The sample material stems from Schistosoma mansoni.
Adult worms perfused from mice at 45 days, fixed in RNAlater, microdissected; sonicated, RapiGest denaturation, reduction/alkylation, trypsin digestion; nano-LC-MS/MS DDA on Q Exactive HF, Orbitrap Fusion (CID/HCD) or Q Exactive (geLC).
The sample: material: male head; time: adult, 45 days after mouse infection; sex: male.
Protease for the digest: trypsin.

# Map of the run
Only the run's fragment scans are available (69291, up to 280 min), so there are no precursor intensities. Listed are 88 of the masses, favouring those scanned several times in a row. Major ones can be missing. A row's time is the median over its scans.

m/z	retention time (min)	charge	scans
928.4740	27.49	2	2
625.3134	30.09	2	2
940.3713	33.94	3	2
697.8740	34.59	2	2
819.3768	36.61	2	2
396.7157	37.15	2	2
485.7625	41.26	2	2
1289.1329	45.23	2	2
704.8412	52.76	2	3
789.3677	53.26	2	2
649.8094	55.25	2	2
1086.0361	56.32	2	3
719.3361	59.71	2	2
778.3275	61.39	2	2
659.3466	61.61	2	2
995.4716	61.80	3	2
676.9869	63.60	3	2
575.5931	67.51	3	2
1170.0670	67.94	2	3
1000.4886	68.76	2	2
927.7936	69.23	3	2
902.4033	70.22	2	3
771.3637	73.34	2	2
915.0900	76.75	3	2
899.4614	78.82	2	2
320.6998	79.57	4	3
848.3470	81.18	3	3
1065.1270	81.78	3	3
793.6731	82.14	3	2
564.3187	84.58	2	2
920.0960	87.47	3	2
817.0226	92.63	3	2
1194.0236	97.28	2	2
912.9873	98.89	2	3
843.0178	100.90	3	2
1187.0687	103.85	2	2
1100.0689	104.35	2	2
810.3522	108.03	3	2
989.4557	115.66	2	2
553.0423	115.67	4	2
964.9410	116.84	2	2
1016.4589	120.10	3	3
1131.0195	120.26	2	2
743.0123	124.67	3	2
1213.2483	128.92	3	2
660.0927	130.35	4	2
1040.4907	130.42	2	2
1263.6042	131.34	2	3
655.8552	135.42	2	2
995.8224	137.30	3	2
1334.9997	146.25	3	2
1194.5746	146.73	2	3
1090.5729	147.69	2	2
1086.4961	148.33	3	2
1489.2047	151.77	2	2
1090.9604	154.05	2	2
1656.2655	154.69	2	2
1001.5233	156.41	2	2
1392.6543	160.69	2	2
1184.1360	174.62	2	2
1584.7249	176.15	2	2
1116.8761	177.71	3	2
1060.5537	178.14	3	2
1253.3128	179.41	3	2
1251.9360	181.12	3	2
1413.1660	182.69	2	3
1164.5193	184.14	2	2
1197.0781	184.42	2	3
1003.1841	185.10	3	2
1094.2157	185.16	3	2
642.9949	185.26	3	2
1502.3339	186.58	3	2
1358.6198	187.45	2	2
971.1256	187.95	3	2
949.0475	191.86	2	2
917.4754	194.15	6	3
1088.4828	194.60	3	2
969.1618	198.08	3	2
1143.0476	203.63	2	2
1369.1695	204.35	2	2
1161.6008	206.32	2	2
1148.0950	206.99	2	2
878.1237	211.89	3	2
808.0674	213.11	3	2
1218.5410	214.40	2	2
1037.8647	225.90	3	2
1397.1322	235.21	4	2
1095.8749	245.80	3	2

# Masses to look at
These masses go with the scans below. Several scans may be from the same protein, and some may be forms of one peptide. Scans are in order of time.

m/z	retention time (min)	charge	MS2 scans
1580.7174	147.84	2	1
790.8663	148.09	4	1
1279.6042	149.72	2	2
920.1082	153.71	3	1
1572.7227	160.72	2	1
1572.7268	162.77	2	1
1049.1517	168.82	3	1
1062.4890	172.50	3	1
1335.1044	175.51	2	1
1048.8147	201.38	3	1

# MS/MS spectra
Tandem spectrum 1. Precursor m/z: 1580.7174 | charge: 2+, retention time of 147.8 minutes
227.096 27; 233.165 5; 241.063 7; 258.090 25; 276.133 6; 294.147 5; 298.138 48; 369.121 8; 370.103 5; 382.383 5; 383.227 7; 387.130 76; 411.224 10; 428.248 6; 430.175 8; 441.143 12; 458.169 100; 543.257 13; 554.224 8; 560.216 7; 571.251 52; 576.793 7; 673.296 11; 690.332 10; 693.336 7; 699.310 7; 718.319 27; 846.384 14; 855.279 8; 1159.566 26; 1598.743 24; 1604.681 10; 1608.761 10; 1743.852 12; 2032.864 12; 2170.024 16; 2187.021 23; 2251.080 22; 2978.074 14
First choice: C[Carbamidomethyl]PEALFQPSFLGM[Oxidation]ESAGVHETTFNSIM[Oxidation]K (good, 90%)
From: Actin-2 (P53471)
Peak annotations:
227.096 27 "?"; 233.165 5 "?"; 241.063 7 "?"; 258.090 25 "b2"; 276.133 6 "internal FQ"; 294.147 5 "y2"; 298.138 48 "internal PEA"; 369.121 8 "b3-H2O"; 370.103 5 "?"; 382.383 5 "?"; 383.227 7 "?"; 387.130 76 "b3"; 411.224 10 "internal PEAL"; 428.248 6 "?"; 430.175 8 "a4"; 441.143 12 "?"; 458.169 100 "b4"; 543.257 13 "a5"; 554.224 8 "?"; 560.216 7 "?"; 571.251 52 "b5"; 576.793 7 "?"; 673.296 11 "?"; 690.332 10 "?"; 693.336 7 "?"; 699.310 7 "?"; 718.319 27 "b6"; 846.384 14 "b7"; 855.279 8 "?"; 1159.566 26 "y10-CH4SO"; 1598.743 24 "?"; 1604.681 10 "?"; 1608.761 10 "?"; 1743.852 12 "?"; 2032.864 12 "?"; 2170.024 16 "?"; 2187.021 23 "?"; 2251.080 22 "?"; 2978.074 14 "?"

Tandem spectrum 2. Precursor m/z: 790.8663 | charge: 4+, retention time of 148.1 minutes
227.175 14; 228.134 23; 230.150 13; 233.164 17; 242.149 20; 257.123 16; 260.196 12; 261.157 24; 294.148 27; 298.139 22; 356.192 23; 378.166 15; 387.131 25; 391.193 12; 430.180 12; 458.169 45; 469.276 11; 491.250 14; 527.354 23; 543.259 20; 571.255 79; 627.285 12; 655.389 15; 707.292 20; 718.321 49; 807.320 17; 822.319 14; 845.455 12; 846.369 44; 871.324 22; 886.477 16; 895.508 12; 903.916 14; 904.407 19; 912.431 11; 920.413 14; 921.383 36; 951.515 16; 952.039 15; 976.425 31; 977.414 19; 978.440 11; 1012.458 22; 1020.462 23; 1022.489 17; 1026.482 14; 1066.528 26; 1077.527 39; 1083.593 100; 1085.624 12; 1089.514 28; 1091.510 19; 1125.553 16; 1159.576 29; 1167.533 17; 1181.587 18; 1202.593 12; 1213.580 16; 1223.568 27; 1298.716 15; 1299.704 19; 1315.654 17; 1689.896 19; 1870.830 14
The same neutral mass as scan 1, in a different charge state and at about the same time. Shared peaks include scan 1's b3, b4, b5, b6 and y2.
First choice: C[Carbamidomethyl]PEALFQPSFLGM[Oxidation]ESAGVHETTFNSIM[Oxidation]K (good, 90%)
From: Actin-2 (P53471)
Peak annotations:
227.175 14 "?"; 228.134 23 "internal AGV"; 230.150 13 "y2-CH4SO"; 233.164 17 "?"; 242.149 20 "?"; 257.123 16 "?"; 260.196 12 "?"; 261.157 24 "?"; 294.148 27 "y2"; 298.139 22 "internal PEA"; 356.192 23 "?"; 378.166 15 "?"; 387.131 25 "b3"; 391.193 12 "?"; 430.180 12 "?"; 458.169 45 "b4"; 469.276 11 "?"; 491.250 14 "?"; 527.354 23 "?"; 543.259 20 "a5"; 571.255 79 "b5"; 627.285 12 "?"; 655.389 15 "?"; 707.292 20 "?"; 718.321 49 "b6"; 807.320 17 "?"; 822.319 14 "?"; 845.455 12 "?"; 846.369 44 "?"; 871.324 22 "?"; 886.477 16 "?"; 895.508 12 "?"; 903.916 14 "?"; 904.407 19 "?"; 912.431 11 "?"; 920.413 14 "?"; 921.383 36 "?"; 951.515 16 "?"; 952.039 15 "?"; 976.425 31 "?"; 977.414 19 "?"; 978.440 11 "?"; 1012.458 22 "b9-H2O"; 1020.462 23 "?"; 1022.489 17 "?"; 1026.482 14 "?"; 1066.528 26 "?"; 1077.527 39 "?"; 1083.593 100 "?"; 1085.624 12 "?"; 1089.514 28 "?"; 1091.510 19 "?"; 1125.553 16 "?"; 1159.576 29 "y10-CH4SO"; 1167.533 17 "?"; 1181.587 18 "?"; 1202.593 12 "?"; 1213.580 16 "?"; 1223.568 27 "y10"; 1298.716 15 "?"; 1299.704 19 "?"; 1315.654 17 "y12-CH4SO"; 1689.896 19 "?"; 1870.830 14 "y17"

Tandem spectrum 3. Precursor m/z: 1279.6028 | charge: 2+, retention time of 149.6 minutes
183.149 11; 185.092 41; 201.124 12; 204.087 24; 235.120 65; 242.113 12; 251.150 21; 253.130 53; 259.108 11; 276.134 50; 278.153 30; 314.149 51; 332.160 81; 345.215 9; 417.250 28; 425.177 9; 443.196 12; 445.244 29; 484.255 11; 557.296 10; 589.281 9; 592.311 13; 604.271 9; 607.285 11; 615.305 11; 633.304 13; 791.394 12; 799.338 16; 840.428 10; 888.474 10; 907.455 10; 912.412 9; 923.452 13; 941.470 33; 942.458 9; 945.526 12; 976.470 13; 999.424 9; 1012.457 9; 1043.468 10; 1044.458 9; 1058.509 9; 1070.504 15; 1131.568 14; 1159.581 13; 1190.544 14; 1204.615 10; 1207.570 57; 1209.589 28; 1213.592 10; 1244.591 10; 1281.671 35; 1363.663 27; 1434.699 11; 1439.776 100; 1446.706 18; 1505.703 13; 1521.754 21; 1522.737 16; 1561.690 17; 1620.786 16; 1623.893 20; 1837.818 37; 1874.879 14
First choice: FQPSFLGMESAGVHETTFNSIMK (firm, 99%)
From: Actin-2 (P53471)
Peak annotations:
183.149 11 "?"; 185.092 41 "?"; 201.124 12 "?"; 204.087 24 "?"; 235.120 65 "?"; 242.113 12 "?"; 251.150 21 "?"; 253.130 53 "?"; 259.108 11 "b2-NH3"; 276.134 50 "b2"; 278.153 30 "y2"; 314.149 51 "internal PSF-H2O"; 332.160 81 "internal PSF"; 345.215 9 "?"; 417.250 28 "?"; 425.177 9 "?"; 443.196 12 "b4-NH3"; 445.244 29 "internal PSFL"; 484.255 11 "?"; 557.296 10 "?"; 589.281 9 "b5-H2O"; 592.311 13 "y5"; 604.271 9 "?"; 607.285 11 "b5"; 615.305 11 "?"; 633.304 13 "internal PSFLGM"; 791.394 12 "?"; 799.338 16 "?"; 840.428 10 "y7"; 888.474 10 "?"; 907.455 10 "?"; 912.412 9 "?"; 923.452 13 "y8-H2O"; 941.470 33 "y8"; 942.458 9 "?"; 945.526 12 "?"; 976.470 13 "y18 2+"; 999.424 9 "?"; 1012.457 9 "?"; 1043.468 10 "?"; 1044.458 9 "?"; 1058.509 9 "?"; 1070.504 15 "y9"; 1131.568 14 "?"; 1159.581 13 "?"; 1190.544 14 "y10-NH3"; 1204.615 10 "?"; 1207.570 57 "y10"; 1209.589 28 "?"; 1213.592 10 "?"; 1244.591 10 "?"; 1281.671 35 "?"; 1363.663 27 "y12"; 1434.699 11 "y13"; 1439.776 100 "?"; 1446.706 18 "?"; 1505.703 13 "?"; 1521.754 21 "?"; 1522.737 16 "?"; 1561.690 17 "?"; 1620.786 16 "?"; 1623.893 20 "?"; 1837.818 37 "?"; 1874.879 14 "?"

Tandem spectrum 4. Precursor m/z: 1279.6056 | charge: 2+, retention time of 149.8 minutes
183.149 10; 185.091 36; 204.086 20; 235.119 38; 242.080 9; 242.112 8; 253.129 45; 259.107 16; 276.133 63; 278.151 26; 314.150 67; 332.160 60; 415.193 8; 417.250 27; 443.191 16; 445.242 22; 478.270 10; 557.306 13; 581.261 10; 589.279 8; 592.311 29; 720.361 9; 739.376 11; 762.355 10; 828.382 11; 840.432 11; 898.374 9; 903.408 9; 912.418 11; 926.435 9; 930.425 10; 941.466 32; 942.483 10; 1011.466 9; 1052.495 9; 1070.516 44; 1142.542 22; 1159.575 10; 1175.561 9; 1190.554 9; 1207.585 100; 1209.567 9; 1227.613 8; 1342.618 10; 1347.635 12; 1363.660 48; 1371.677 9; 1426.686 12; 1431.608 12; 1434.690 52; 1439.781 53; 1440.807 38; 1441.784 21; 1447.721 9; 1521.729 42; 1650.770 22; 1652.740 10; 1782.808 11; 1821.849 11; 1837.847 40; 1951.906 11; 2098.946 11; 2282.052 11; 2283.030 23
Same precursor as scan 3 and at about the same time. Shared peaks include scan 3's y2, y5, y7, y8, y9, y10, y12 and y13.
First choice: FQPSFLGMESAGVHETTFNSIMK (firm, 99%)
From: Actin-2 (P53471)
Peak annotations:
183.149 10 "?"; 185.091 36 "internal PS"; 204.086 20 "?"; 235.119 38 "?"; 242.080 9 "?"; 242.112 8 "?"; 253.129 45 "?"; 259.107 16 "b2-NH3"; 276.133 63 "b2"; 278.151 26 "y2"; 314.150 67 "internal PSF-H2O"; 332.160 60 "internal PSF"; 415.193 8 "?"; 417.250 27 "?"; 443.191 16 "b4-NH3"; 445.242 22 "internal PSFL"; 478.270 10 "y4"; 557.306 13 "?"; 581.261 10 "?"; 589.279 8 "b5-H2O"; 592.311 29 "y5"; 720.361 9 "b6"; 739.376 11 "y6"; 762.355 10 "?"; 828.382 11 "?"; 840.432 11 "y7"; 898.374 9 "?"; 903.408 9 "?"; 912.418 11 "?"; 926.435 9 "?"; 930.425 10 "?"; 941.466 32 "y8"; 942.483 10 "?"; 1011.466 9 "?"; 1052.495 9 "y9-H2O"; 1070.516 44 "y9"; 1142.542 22 "?"; 1159.575 10 "?"; 1175.561 9 "?"; 1190.554 9 "y10-NH3"; 1207.585 100 "y10"; 1209.567 9 "?"; 1227.613 8 "?"; 1342.618 10 "?"; 1347.635 12 "?"; 1363.660 48 "y12"; 1371.677 9 "?"; 1426.686 12 "?"; 1431.608 12 "?"; 1434.690 52 "y13"; 1439.781 53 "?"; 1440.807 38 "?"; 1441.784 21 "?"; 1447.721 9 "?"; 1521.729 42 "y14"; 1650.770 22 "y15"; 1652.740 10 "?"; 1782.808 11 "?"; 1821.849 11 "?"; 1837.847 40 "?"; 1951.906 11 "y18"; 2098.946 11 "y19"; 2282.052 11 "?"; 2283.030 23 "y21"

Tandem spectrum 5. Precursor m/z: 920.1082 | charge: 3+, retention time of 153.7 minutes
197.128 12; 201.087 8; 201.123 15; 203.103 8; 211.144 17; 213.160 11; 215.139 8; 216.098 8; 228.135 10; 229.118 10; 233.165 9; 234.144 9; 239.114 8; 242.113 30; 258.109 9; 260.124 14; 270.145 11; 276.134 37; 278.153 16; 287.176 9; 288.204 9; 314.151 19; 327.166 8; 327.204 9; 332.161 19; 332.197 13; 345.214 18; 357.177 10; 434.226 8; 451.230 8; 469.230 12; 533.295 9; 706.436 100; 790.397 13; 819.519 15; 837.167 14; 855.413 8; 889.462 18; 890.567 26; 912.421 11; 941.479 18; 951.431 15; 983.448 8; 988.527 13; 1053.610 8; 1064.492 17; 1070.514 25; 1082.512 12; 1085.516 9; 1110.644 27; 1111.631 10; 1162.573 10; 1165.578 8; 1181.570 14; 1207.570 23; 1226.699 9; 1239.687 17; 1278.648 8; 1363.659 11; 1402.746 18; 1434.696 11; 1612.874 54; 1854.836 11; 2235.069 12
Compared with scan 4, the neutral mass is about 200.11 Da heavier. The peaks in common include that scan's y2, y8, y9, y10, y12 and y13.
First choice: ALFQPSFLGM[Oxidation]ESAGVHETTFNSIMK (good, 90%)
From: Actin-2 (P53471)
Peak annotations:
197.128 12 "?"; 201.087 8 "?"; 201.123 15 "?"; 203.103 8 "?"; 211.144 17 "?"; 213.160 11 "?"; 215.139 8 "?"; 216.098 8 "?"; 228.135 10 "?"; 229.118 10 "?"; 233.165 9 "?"; 234.144 9 "?"; 239.114 8 "?"; 242.113 30 "?"; 258.109 9 "?"; 260.124 14 "?"; 270.145 11 "?"; 276.134 37 "?"; 278.153 16 "y2"; 287.176 9 "?"; 288.204 9 "?"; 314.151 19 "?"; 327.166 8 "?"; 327.204 9 "?"; 332.161 19 "?"; 332.197 13 "b3"; 345.214 18 "?"; 357.177 10 "?"; 434.226 8 "?"; 451.230 8 "?"; 469.230 12 "?"; 533.295 9 "?"; 706.436 100 "?"; 790.397 13 "?"; 819.519 15 "?"; 837.167 14 "?"; 855.413 8 "?"; 889.462 18 "?"; 890.567 26 "?"; 912.421 11 "?"; 941.479 18 "y8"; 951.431 15 "b18-NH3 2+"; 983.448 8 "?"; 988.527 13 "?"; 1053.610 8 "?"; 1064.492 17 "?"; 1070.514 25 "y9"; 1082.512 12 "?"; 1085.516 9 "?"; 1110.644 27 "?"; 1111.631 10 "?"; 1162.573 10 "?"; 1165.578 8 "?"; 1181.570 14 "?"; 1207.570 23 "y10"; 1226.699 9 "?"; 1239.687 17 "?"; 1278.648 8 "?"; 1363.659 11 "y12"; 1402.746 18 "?"; 1434.696 11 "y13"; 1612.874 54 "?"; 1854.836 11 "y17"; 2235.069 12 "y21-CH4SO"

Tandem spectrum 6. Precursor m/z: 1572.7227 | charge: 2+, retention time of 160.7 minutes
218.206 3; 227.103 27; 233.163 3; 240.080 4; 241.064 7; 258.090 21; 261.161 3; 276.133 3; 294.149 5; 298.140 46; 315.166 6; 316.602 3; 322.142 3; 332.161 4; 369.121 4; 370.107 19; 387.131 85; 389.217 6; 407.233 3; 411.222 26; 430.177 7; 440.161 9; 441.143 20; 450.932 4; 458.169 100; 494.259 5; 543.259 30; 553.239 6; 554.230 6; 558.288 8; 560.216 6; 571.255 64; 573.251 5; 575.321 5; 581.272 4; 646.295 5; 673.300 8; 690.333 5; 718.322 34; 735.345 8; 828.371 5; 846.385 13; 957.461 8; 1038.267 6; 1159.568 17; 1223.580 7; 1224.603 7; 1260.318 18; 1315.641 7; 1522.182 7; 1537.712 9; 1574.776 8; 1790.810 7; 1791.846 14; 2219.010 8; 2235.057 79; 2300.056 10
Against scan 1, the neutral mass is about 15.99 Da lighter. The peaks in common include scan 1's b2, b3, b4, b5, b6, b7 and y2.
First choice: C[Carbamidomethyl]PEALFQPSFLGMESAGVHETTFNSIM[Oxidation]K (good, 90%)
From: Actin-2 (P53471)
Peak annotations:
218.206 3 "?"; 227.103 27 "internal PE"; 233.163 3 "internal LF-CO"; 240.080 4 "b2-H2O"; 241.064 7 "?"; 258.090 21 "b2"; 261.161 3 "internal LF"; 276.133 3 "internal FQ"; 294.149 5 "y2"; 298.140 46 "internal PEA"; 315.166 6 "internal NSI"; 316.602 3 "?"; 322.142 3 "?"; 332.161 4 "internal PSF"; 369.121 4 "b3-H2O"; 370.107 19 "?"; 387.131 85 "b3"; 389.217 6 "internal LFQ"; 407.233 3 "y3"; 411.222 26 "internal PEAL"; 430.177 7 "a4"; 440.161 9 "b4-H2O"; 441.143 20 "?"; 450.932 4 "?"; 458.169 100 "b4"; 494.259 5 "y4"; 543.259 30 "a5"; 553.239 6 "b5-H2O"; 554.230 6 "?"; 558.288 8 "internal PEALF"; 560.216 6 "?"; 571.255 64 "b5"; 573.251 5 "?"; 575.321 5 "?"; 581.272 4 "?"; 646.295 5 "?"; 673.300 8 "?"; 690.333 5 "?"; 718.322 34 "b6"; 735.345 8 "?"; 828.371 5 "b7-H2O"; 846.385 13 "b7"; 957.461 8 "y8"; 1038.267 6 "?"; 1159.568 17 "y10-CH4SO"; 1223.580 7 "y10"; 1224.603 7 "?"; 1260.318 18 "?"; 1315.641 7 "?"; 1522.182 7 "?"; 1537.712 9 "y14"; 1574.776 8 "?"; 1790.810 7 "?"; 1791.846 14 "?"; 2219.010 8 "?"; 2235.057 79 "y21-CH4SO"; 2300.056 10 "?"

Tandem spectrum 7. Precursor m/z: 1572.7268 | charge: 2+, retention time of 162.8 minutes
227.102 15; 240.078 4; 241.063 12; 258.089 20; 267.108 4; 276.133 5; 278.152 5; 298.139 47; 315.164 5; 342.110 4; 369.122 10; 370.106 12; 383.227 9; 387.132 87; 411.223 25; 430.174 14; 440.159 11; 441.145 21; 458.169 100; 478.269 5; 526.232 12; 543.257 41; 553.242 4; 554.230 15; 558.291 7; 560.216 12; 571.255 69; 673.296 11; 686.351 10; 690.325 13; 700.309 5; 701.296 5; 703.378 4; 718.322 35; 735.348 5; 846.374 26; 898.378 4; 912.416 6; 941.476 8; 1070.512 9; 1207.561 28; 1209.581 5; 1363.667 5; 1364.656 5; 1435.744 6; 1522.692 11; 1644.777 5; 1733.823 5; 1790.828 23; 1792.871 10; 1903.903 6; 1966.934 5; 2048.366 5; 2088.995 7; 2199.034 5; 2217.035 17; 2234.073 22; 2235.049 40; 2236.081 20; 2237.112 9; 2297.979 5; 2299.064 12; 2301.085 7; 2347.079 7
Same precursor as scan 6, but 2 min later. A modification may sit on another residue here, which would move the fragments between the two sites. Shared peaks include that scan's b2, b3, b4, b5, b6 and b7.
First choice: C[Carbamidomethyl]PEALFQPSFLGM[Oxidation]ESAGVHETTFNSIMK (good, 90%)
From: Actin-2 (P53471)
Peak annotations:
227.102 15 "internal PE"; 240.078 4 "b2-H2O"; 241.063 12 "?"; 258.089 20 "b2"; 267.108 4 "internal HE"; 276.133 5 "internal FQ"; 278.152 5 "y2"; 298.139 47 "internal PEA"; 315.164 5 "internal NSI"; 342.110 4 "?"; 369.122 10 "b3-H2O"; 370.106 12 "?"; 383.227 9 "?"; 387.132 87 "b3"; 411.223 25 "internal PEAL"; 430.174 14 "a4"; 440.159 11 "b4-H2O"; 441.145 21 "?"; 458.169 100 "b4"; 478.269 5 "y4"; 526.232 12 "?"; 543.257 41 "a5"; 553.242 4 "b5-H2O"; 554.230 15 "?"; 558.291 7 "internal PEALF"; 560.216 12 "?"; 571.255 69 "b5"; 673.296 11 "?"; 686.351 10 "internal PEALFQ"; 690.325 13 "a6"; 700.309 5 "b6-H2O"; 701.296 5 "?"; 703.378 4 "?"; 718.322 35 "b6"; 735.348 5 "?"; 846.374 26 "b7"; 898.378 4 "?"; 912.416 6 "?"; 941.476 8 "y8"; 1070.512 9 "y9"; 1207.561 28 "y10"; 1209.581 5 "?"; 1363.667 5 "y12"; 1364.656 5 "?"; 1435.744 6 "?"; 1522.692 11 "?"; 1644.777 5 "?"; 1733.823 5 "?"; 1790.828 23 "y17-CH4SO"; 1792.871 10 "?"; 1903.903 6 "y18-CH4SO"; 1966.934 5 "?"; 2048.366 5 "?"; 2088.995 7 "?"; 2199.034 5 "?"; 2217.035 17 "?"; 2234.073 22 "?"; 2235.049 40 "?"; 2236.081 20 "?"; 2237.112 9 "?"; 2297.979 5 "?"; 2299.064 12 "y21"; 2301.085 7 "?"; 2347.079 7 "?"

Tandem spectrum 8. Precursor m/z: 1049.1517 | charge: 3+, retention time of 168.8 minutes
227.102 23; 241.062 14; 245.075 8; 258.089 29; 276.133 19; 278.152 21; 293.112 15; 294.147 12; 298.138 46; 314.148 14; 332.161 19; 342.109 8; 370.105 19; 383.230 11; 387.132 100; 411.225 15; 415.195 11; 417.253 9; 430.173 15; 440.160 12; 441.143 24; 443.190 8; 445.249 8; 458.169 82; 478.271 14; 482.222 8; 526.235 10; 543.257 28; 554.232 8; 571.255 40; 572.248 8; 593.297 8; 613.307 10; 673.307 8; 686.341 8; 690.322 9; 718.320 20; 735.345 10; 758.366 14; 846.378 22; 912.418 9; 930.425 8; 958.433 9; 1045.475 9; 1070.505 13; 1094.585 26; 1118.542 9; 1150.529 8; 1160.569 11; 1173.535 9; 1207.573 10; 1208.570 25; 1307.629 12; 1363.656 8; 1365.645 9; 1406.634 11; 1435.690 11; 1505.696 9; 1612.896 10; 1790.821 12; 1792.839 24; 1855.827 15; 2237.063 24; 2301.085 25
Against scan 7, the neutral mass is about 0.99 Da heavier. The peaks in common include that scan's b2, b3, b4, b5, b6, b7, y2 and y4. Shifted by that mass: scan 7's y10 to 1208.570.
First choice: C[Carbamidomethyl]PEALFQPSFLGM[Oxidation]ESAGVHETTFN[Deamidated]SIMK (good, 85%) or another sequence or form (speculative, 15%)
From: Actin-2 (P53471)
Peak annotations:
227.102 23 "?"; 241.062 14 "?"; 245.075 8 "?"; 258.089 29 "b2"; 276.133 19 "?"; 278.152 21 "y2"; 293.112 15 "?"; 294.147 12 "?"; 298.138 46 "internal PEA"; 314.148 14 "internal PSF-H2O"; 332.161 19 "internal PSF"; 342.109 8 "?"; 370.105 19 "?"; 383.230 11 "?"; 387.132 100 "b3"; 411.225 15 "internal PEAL"; 415.195 11 "?"; 417.253 9 "?"; 430.173 15 "a4"; 440.160 12 "b4-H2O"; 441.143 24 "?"; 443.190 8 "?"; 445.249 8 "?"; 458.169 82 "b4"; 478.271 14 "y4"; 482.222 8 "?"; 526.235 10 "?"; 543.257 28 "a5"; 554.232 8 "?"; 571.255 40 "b5"; 572.248 8 "?"; 593.297 8 "y5"; 613.307 10 "?"; 673.307 8 "?"; 686.341 8 "?"; 690.322 9 "a6"; 718.320 20 "b6"; 735.345 10 "?"; 758.366 14 "?"; 846.378 22 "b7"; 912.418 9 "?"; 930.425 8 "?"; 958.433 9 "?"; 1045.475 9 "?"; 1070.505 13 "?"; 1094.585 26 "?"; 1118.542 9 "?"; 1150.529 8 "y21 2+"; 1160.569 11 "?"; 1173.535 9 "?"; 1207.573 10 "?"; 1208.570 25 "y10"; 1307.629 12 "y11"; 1363.656 8 "?"; 1365.645 9 "?"; 1406.634 11 "?"; 1435.690 11 "y13"; 1505.696 9 "y14-NH3"; 1612.896 10 "?"; 1790.821 12 "?"; 1792.839 24 "?"; 1855.827 15 "y17"; 2237.063 24 "?"; 2301.085 25 "?"

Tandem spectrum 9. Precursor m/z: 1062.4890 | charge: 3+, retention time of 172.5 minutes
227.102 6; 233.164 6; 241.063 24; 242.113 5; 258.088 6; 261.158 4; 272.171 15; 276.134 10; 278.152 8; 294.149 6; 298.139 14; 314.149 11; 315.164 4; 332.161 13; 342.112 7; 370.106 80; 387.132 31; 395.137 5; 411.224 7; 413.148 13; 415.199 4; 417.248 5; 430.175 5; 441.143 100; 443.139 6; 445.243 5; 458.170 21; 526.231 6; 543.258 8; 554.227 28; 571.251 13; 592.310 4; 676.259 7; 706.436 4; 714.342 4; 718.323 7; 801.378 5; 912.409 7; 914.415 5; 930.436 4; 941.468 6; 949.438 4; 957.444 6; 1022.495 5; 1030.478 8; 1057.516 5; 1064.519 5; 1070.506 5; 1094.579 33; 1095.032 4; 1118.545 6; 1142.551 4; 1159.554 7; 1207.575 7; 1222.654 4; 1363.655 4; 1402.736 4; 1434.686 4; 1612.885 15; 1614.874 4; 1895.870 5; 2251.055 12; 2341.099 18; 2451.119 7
First choice: C[Carbamidomethyl]PEALFQPSFLGM[Carbamidomethyl]ESAGVHETTFNSIMK (tentative, 40%) or C[Carbamidomethyl]PEALFQPSFLGME[Carbamidomethyl]SAGVHETTFNSIMK (speculative, 30%) or another sequence or form (speculative, 30%)
From: Actin-2 (P53471), if the peptide is right
Peak annotations (first sequence):
227.102 6 "?"; 233.164 6 "?"; 241.063 24 "?"; 242.113 5 "?"; 258.088 6 "b2"; 261.158 4 "?"; 272.171 15 "?"; 276.134 10 "?"; 278.152 8 "y2"; 294.149 6 "?"; 298.139 14 "?"; 314.149 11 "?"; 315.164 4 "?"; 332.161 13 "?"; 342.112 7 "?"; 370.106 80 "?"; 387.132 31 "b3"; 395.137 5 "?"; 411.224 7 "?"; 413.148 13 "?"; 415.199 4 "?"; 417.248 5 "?"; 430.175 5 "a4"; 441.143 100 "?"; 443.139 6 "?"; 445.243 5 "?"; 458.170 21 "b4"; 526.231 6 "?"; 543.258 8 "a5"; 554.227 28 "?"; 571.251 13 "b5"; 592.310 4 "y5"; 676.259 7 "?"; 706.436 4 "?"; 714.342 4 "?"; 718.323 7 "b6"; 801.378 5 "?"; 912.409 7 "?"; 914.415 5 "?"; 930.436 4 "?"; 941.468 6 "y8"; 949.438 4 "?"; 957.444 6 "?"; 1022.495 5 "?"; 1030.478 8 "b9"; 1057.516 5 "?"; 1064.519 5 "?"; 1070.506 5 "y9"; 1094.579 33 "?"; 1095.032 4 "?"; 1118.545 6 "?"; 1142.551 4 "?"; 1159.554 7 "?"; 1207.575 7 "y10"; 1222.654 4 "?"; 1363.655 4 "y12"; 1402.736 4 "?"; 1434.686 4 "y13"; 1612.885 15 "?"; 1614.874 4 "?"; 1895.870 5 "y17"; 2251.055 12 "?"; 2341.099 18 "?"; 2451.119 7 "y22-NH3"

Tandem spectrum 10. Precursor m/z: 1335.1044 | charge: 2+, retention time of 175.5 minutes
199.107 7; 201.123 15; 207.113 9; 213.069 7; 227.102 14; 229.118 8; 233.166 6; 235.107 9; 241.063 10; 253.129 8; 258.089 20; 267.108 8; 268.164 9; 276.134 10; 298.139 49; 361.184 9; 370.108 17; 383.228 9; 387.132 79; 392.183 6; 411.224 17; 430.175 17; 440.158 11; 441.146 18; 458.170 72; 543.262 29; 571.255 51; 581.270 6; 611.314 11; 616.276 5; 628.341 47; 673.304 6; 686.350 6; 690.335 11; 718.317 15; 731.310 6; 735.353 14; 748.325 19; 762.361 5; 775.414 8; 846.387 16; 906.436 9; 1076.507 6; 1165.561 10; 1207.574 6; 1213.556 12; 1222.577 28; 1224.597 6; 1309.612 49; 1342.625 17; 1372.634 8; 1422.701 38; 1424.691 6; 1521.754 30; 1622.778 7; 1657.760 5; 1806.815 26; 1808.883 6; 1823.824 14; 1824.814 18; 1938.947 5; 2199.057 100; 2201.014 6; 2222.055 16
Relative to scan 6, this peptide measures about 475.24 Da lighter. Recurring here: scan 6's b2, b3, b4, b5, b6 and b7. Shifted by that mass: scan 6's y10 to 748.325 (y6 here).
First choice: C[Carbamidomethyl]PEALFQPSFLGMESAGVHETTFN (good, 90%)
From: Actin-2 (P53471)
Peak annotations:
199.107 7 "?"; 201.123 15 "?"; 207.113 9 "?"; 213.069 7 "?"; 227.102 14 "?"; 229.118 8 "?"; 233.166 6 "?"; 235.107 9 "?"; 241.063 10 "?"; 253.129 8 "?"; 258.089 20 "b2"; 267.108 8 "?"; 268.164 9 "?"; 276.134 10 "?"; 298.139 49 "internal PEA"; 361.184 9 "?"; 370.108 17 "?"; 383.228 9 "?"; 387.132 79 "b3"; 392.183 6 "?"; 411.224 17 "internal PEAL"; 430.175 17 "a4"; 440.158 11 "b4-H2O"; 441.146 18 "?"; 458.170 72 "b4"; 543.262 29 "a5"; 571.255 51 "b5"; 581.270 6 "?"; 611.314 11 "?"; 616.276 5 "?"; 628.341 47 "?"; 673.304 6 "?"; 686.350 6 "internal PEALFQ"; 690.335 11 "?"; 718.317 15 "b6"; 731.310 6 "?"; 735.353 14 "?"; 748.325 19 "y6"; 762.361 5 "?"; 775.414 8 "?"; 846.387 16 "b7"; 906.436 9 "?"; 1076.507 6 "?"; 1165.561 10 "?"; 1207.574 6 "?"; 1213.556 12 "?"; 1222.577 28 "?"; 1224.597 6 "?"; 1309.612 49 "?"; 1342.625 17 "?"; 1372.634 8 "?"; 1422.701 38 "?"; 1424.691 6 "?"; 1521.754 30 "?"; 1622.778 7 "?"; 1657.760 5 "?"; 1806.815 26 "y17-NH3"; 1808.883 6 "?"; 1823.824 14 "y17"; 1824.814 18 "y17 13C"; 1938.947 5 "?"; 2199.057 100 "?"; 2201.014 6 "?"; 2222.055 16 "?"

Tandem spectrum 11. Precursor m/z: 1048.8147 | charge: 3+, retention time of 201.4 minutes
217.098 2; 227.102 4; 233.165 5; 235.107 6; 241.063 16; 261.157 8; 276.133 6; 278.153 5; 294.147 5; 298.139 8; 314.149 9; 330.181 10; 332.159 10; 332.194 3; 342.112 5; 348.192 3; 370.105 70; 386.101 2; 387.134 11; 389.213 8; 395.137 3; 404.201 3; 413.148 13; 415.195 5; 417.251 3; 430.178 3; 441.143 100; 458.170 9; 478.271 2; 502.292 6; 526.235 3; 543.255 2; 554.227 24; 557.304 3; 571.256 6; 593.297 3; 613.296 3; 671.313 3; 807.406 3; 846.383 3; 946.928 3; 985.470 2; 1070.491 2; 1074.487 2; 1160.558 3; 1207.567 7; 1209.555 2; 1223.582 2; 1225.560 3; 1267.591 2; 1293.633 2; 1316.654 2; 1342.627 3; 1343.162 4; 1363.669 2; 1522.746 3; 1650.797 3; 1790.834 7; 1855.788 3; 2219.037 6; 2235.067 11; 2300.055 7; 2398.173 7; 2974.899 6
The same neutral mass as scan 6, at another charge, but 41 min later. A modification may sit on another residue here, which would move the fragments between the two sites. Shared peaks include scan 6's b3, b4, b5 and b7.
First choice: C[Carbamidomethyl]PEALFQPSFLGM[Oxidation]ESAGVHETTFNSIMK (good, 90%)
From: Actin-2 (P53471)
Peak annotations:
217.098 2 "?"; 227.102 4 "?"; 233.165 5 "?"; 235.107 6 "?"; 241.063 16 "?"; 261.157 8 "?"; 276.133 6 "?"; 278.153 5 "y2"; 294.147 5 "?"; 298.139 8 "?"; 314.149 9 "?"; 330.181 10 "?"; 332.159 10 "?"; 332.194 3 "?"; 342.112 5 "?"; 348.192 3 "?"; 370.105 70 "?"; 386.101 2 "?"; 387.134 11 "b3"; 389.213 8 "?"; 395.137 3 "?"; 404.201 3 "?"; 413.148 13 "?"; 415.195 5 "?"; 417.251 3 "?"; 430.178 3 "a4"; 441.143 100 "?"; 458.170 9 "b4"; 478.271 2 "y4"; 502.292 6 "?"; 526.235 3 "?"; 543.255 2 "?"; 554.227 24 "?"; 557.304 3 "?"; 571.256 6 "b5"; 593.297 3 "?"; 613.296 3 "?"; 671.313 3 "?"; 807.406 3 "?"; 846.383 3 "b7"; 946.928 3 "?"; 985.470 2 "?"; 1070.491 2 "?"; 1074.487 2 "?"; 1160.558 3 "?"; 1207.567 7 "?"; 1209.555 2 "?"; 1223.582 2 "?"; 1225.560 3 "?"; 1267.591 2 "?"; 1293.633 2 "?"; 1316.654 2 "?"; 1342.627 3 "?"; 1343.162 4 "?"; 1363.669 2 "y12"; 1522.746 3 "?"; 1650.797 3 "?"; 1790.834 7 "y17-CH4SO"; 1855.788 3 "?"; 2219.037 6 "?"; 2235.067 11 "y21-CH4SO"; 2300.055 7 "?"; 2398.173 7 "?"; 2974.899 6 "?"

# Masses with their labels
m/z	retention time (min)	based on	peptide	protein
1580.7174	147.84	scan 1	C[Carbamidomethyl]PEALFQPSFLGM[Oxidation]ESAGVHETTFNSIM[Oxidation]K	Actin-2 (P53471)
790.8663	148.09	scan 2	C[Carbamidomethyl]PEALFQPSFLGM[Oxidation]ESAGVHETTFNSIM[Oxidation]K	Actin-2 (P53471)
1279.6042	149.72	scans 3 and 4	FQPSFLGMESAGVHETTFNSIMK	Actin-2 (P53471)
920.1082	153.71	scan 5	ALFQPSFLGM[Oxidation]ESAGVHETTFNSIMK	Actin-2 (P53471)
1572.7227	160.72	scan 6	C[Carbamidomethyl]PEALFQPSFLGMESAGVHETTFNSIM[Oxidation]K	Actin-2 (P53471)
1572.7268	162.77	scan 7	C[Carbamidomethyl]PEALFQPSFLGM[Oxidation]ESAGVHETTFNSIMK	Actin-2 (P53471)
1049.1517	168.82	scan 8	C[Carbamidomethyl]PEALFQPSFLGM[Oxidation]ESAGVHETTFN[Deamidated]SIMK	Actin-2 (P53471)
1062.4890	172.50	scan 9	C[Carbamidomethyl]PEALFQPSFLGM[Carbamidomethyl]ESAGVHETTFNSIMK (only a guess)	Actin-2 (P53471), if the peptide is right
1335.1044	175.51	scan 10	C[Carbamidomethyl]PEALFQPSFLGMESAGVHETTFN	Actin-2 (P53471)
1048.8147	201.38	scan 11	C[Carbamidomethyl]PEALFQPSFLGM[Oxidation]ESAGVHETTFNSIMK	Actin-2 (P53471)

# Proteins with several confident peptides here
- Scans 1, 2, 3, 4, 5, 6, 7, 8, 10 and 11: 4 peptides of Actin-2 (P53471). These scans cover residues 258-285 of its 376 residues. Scan 9 may belong here too.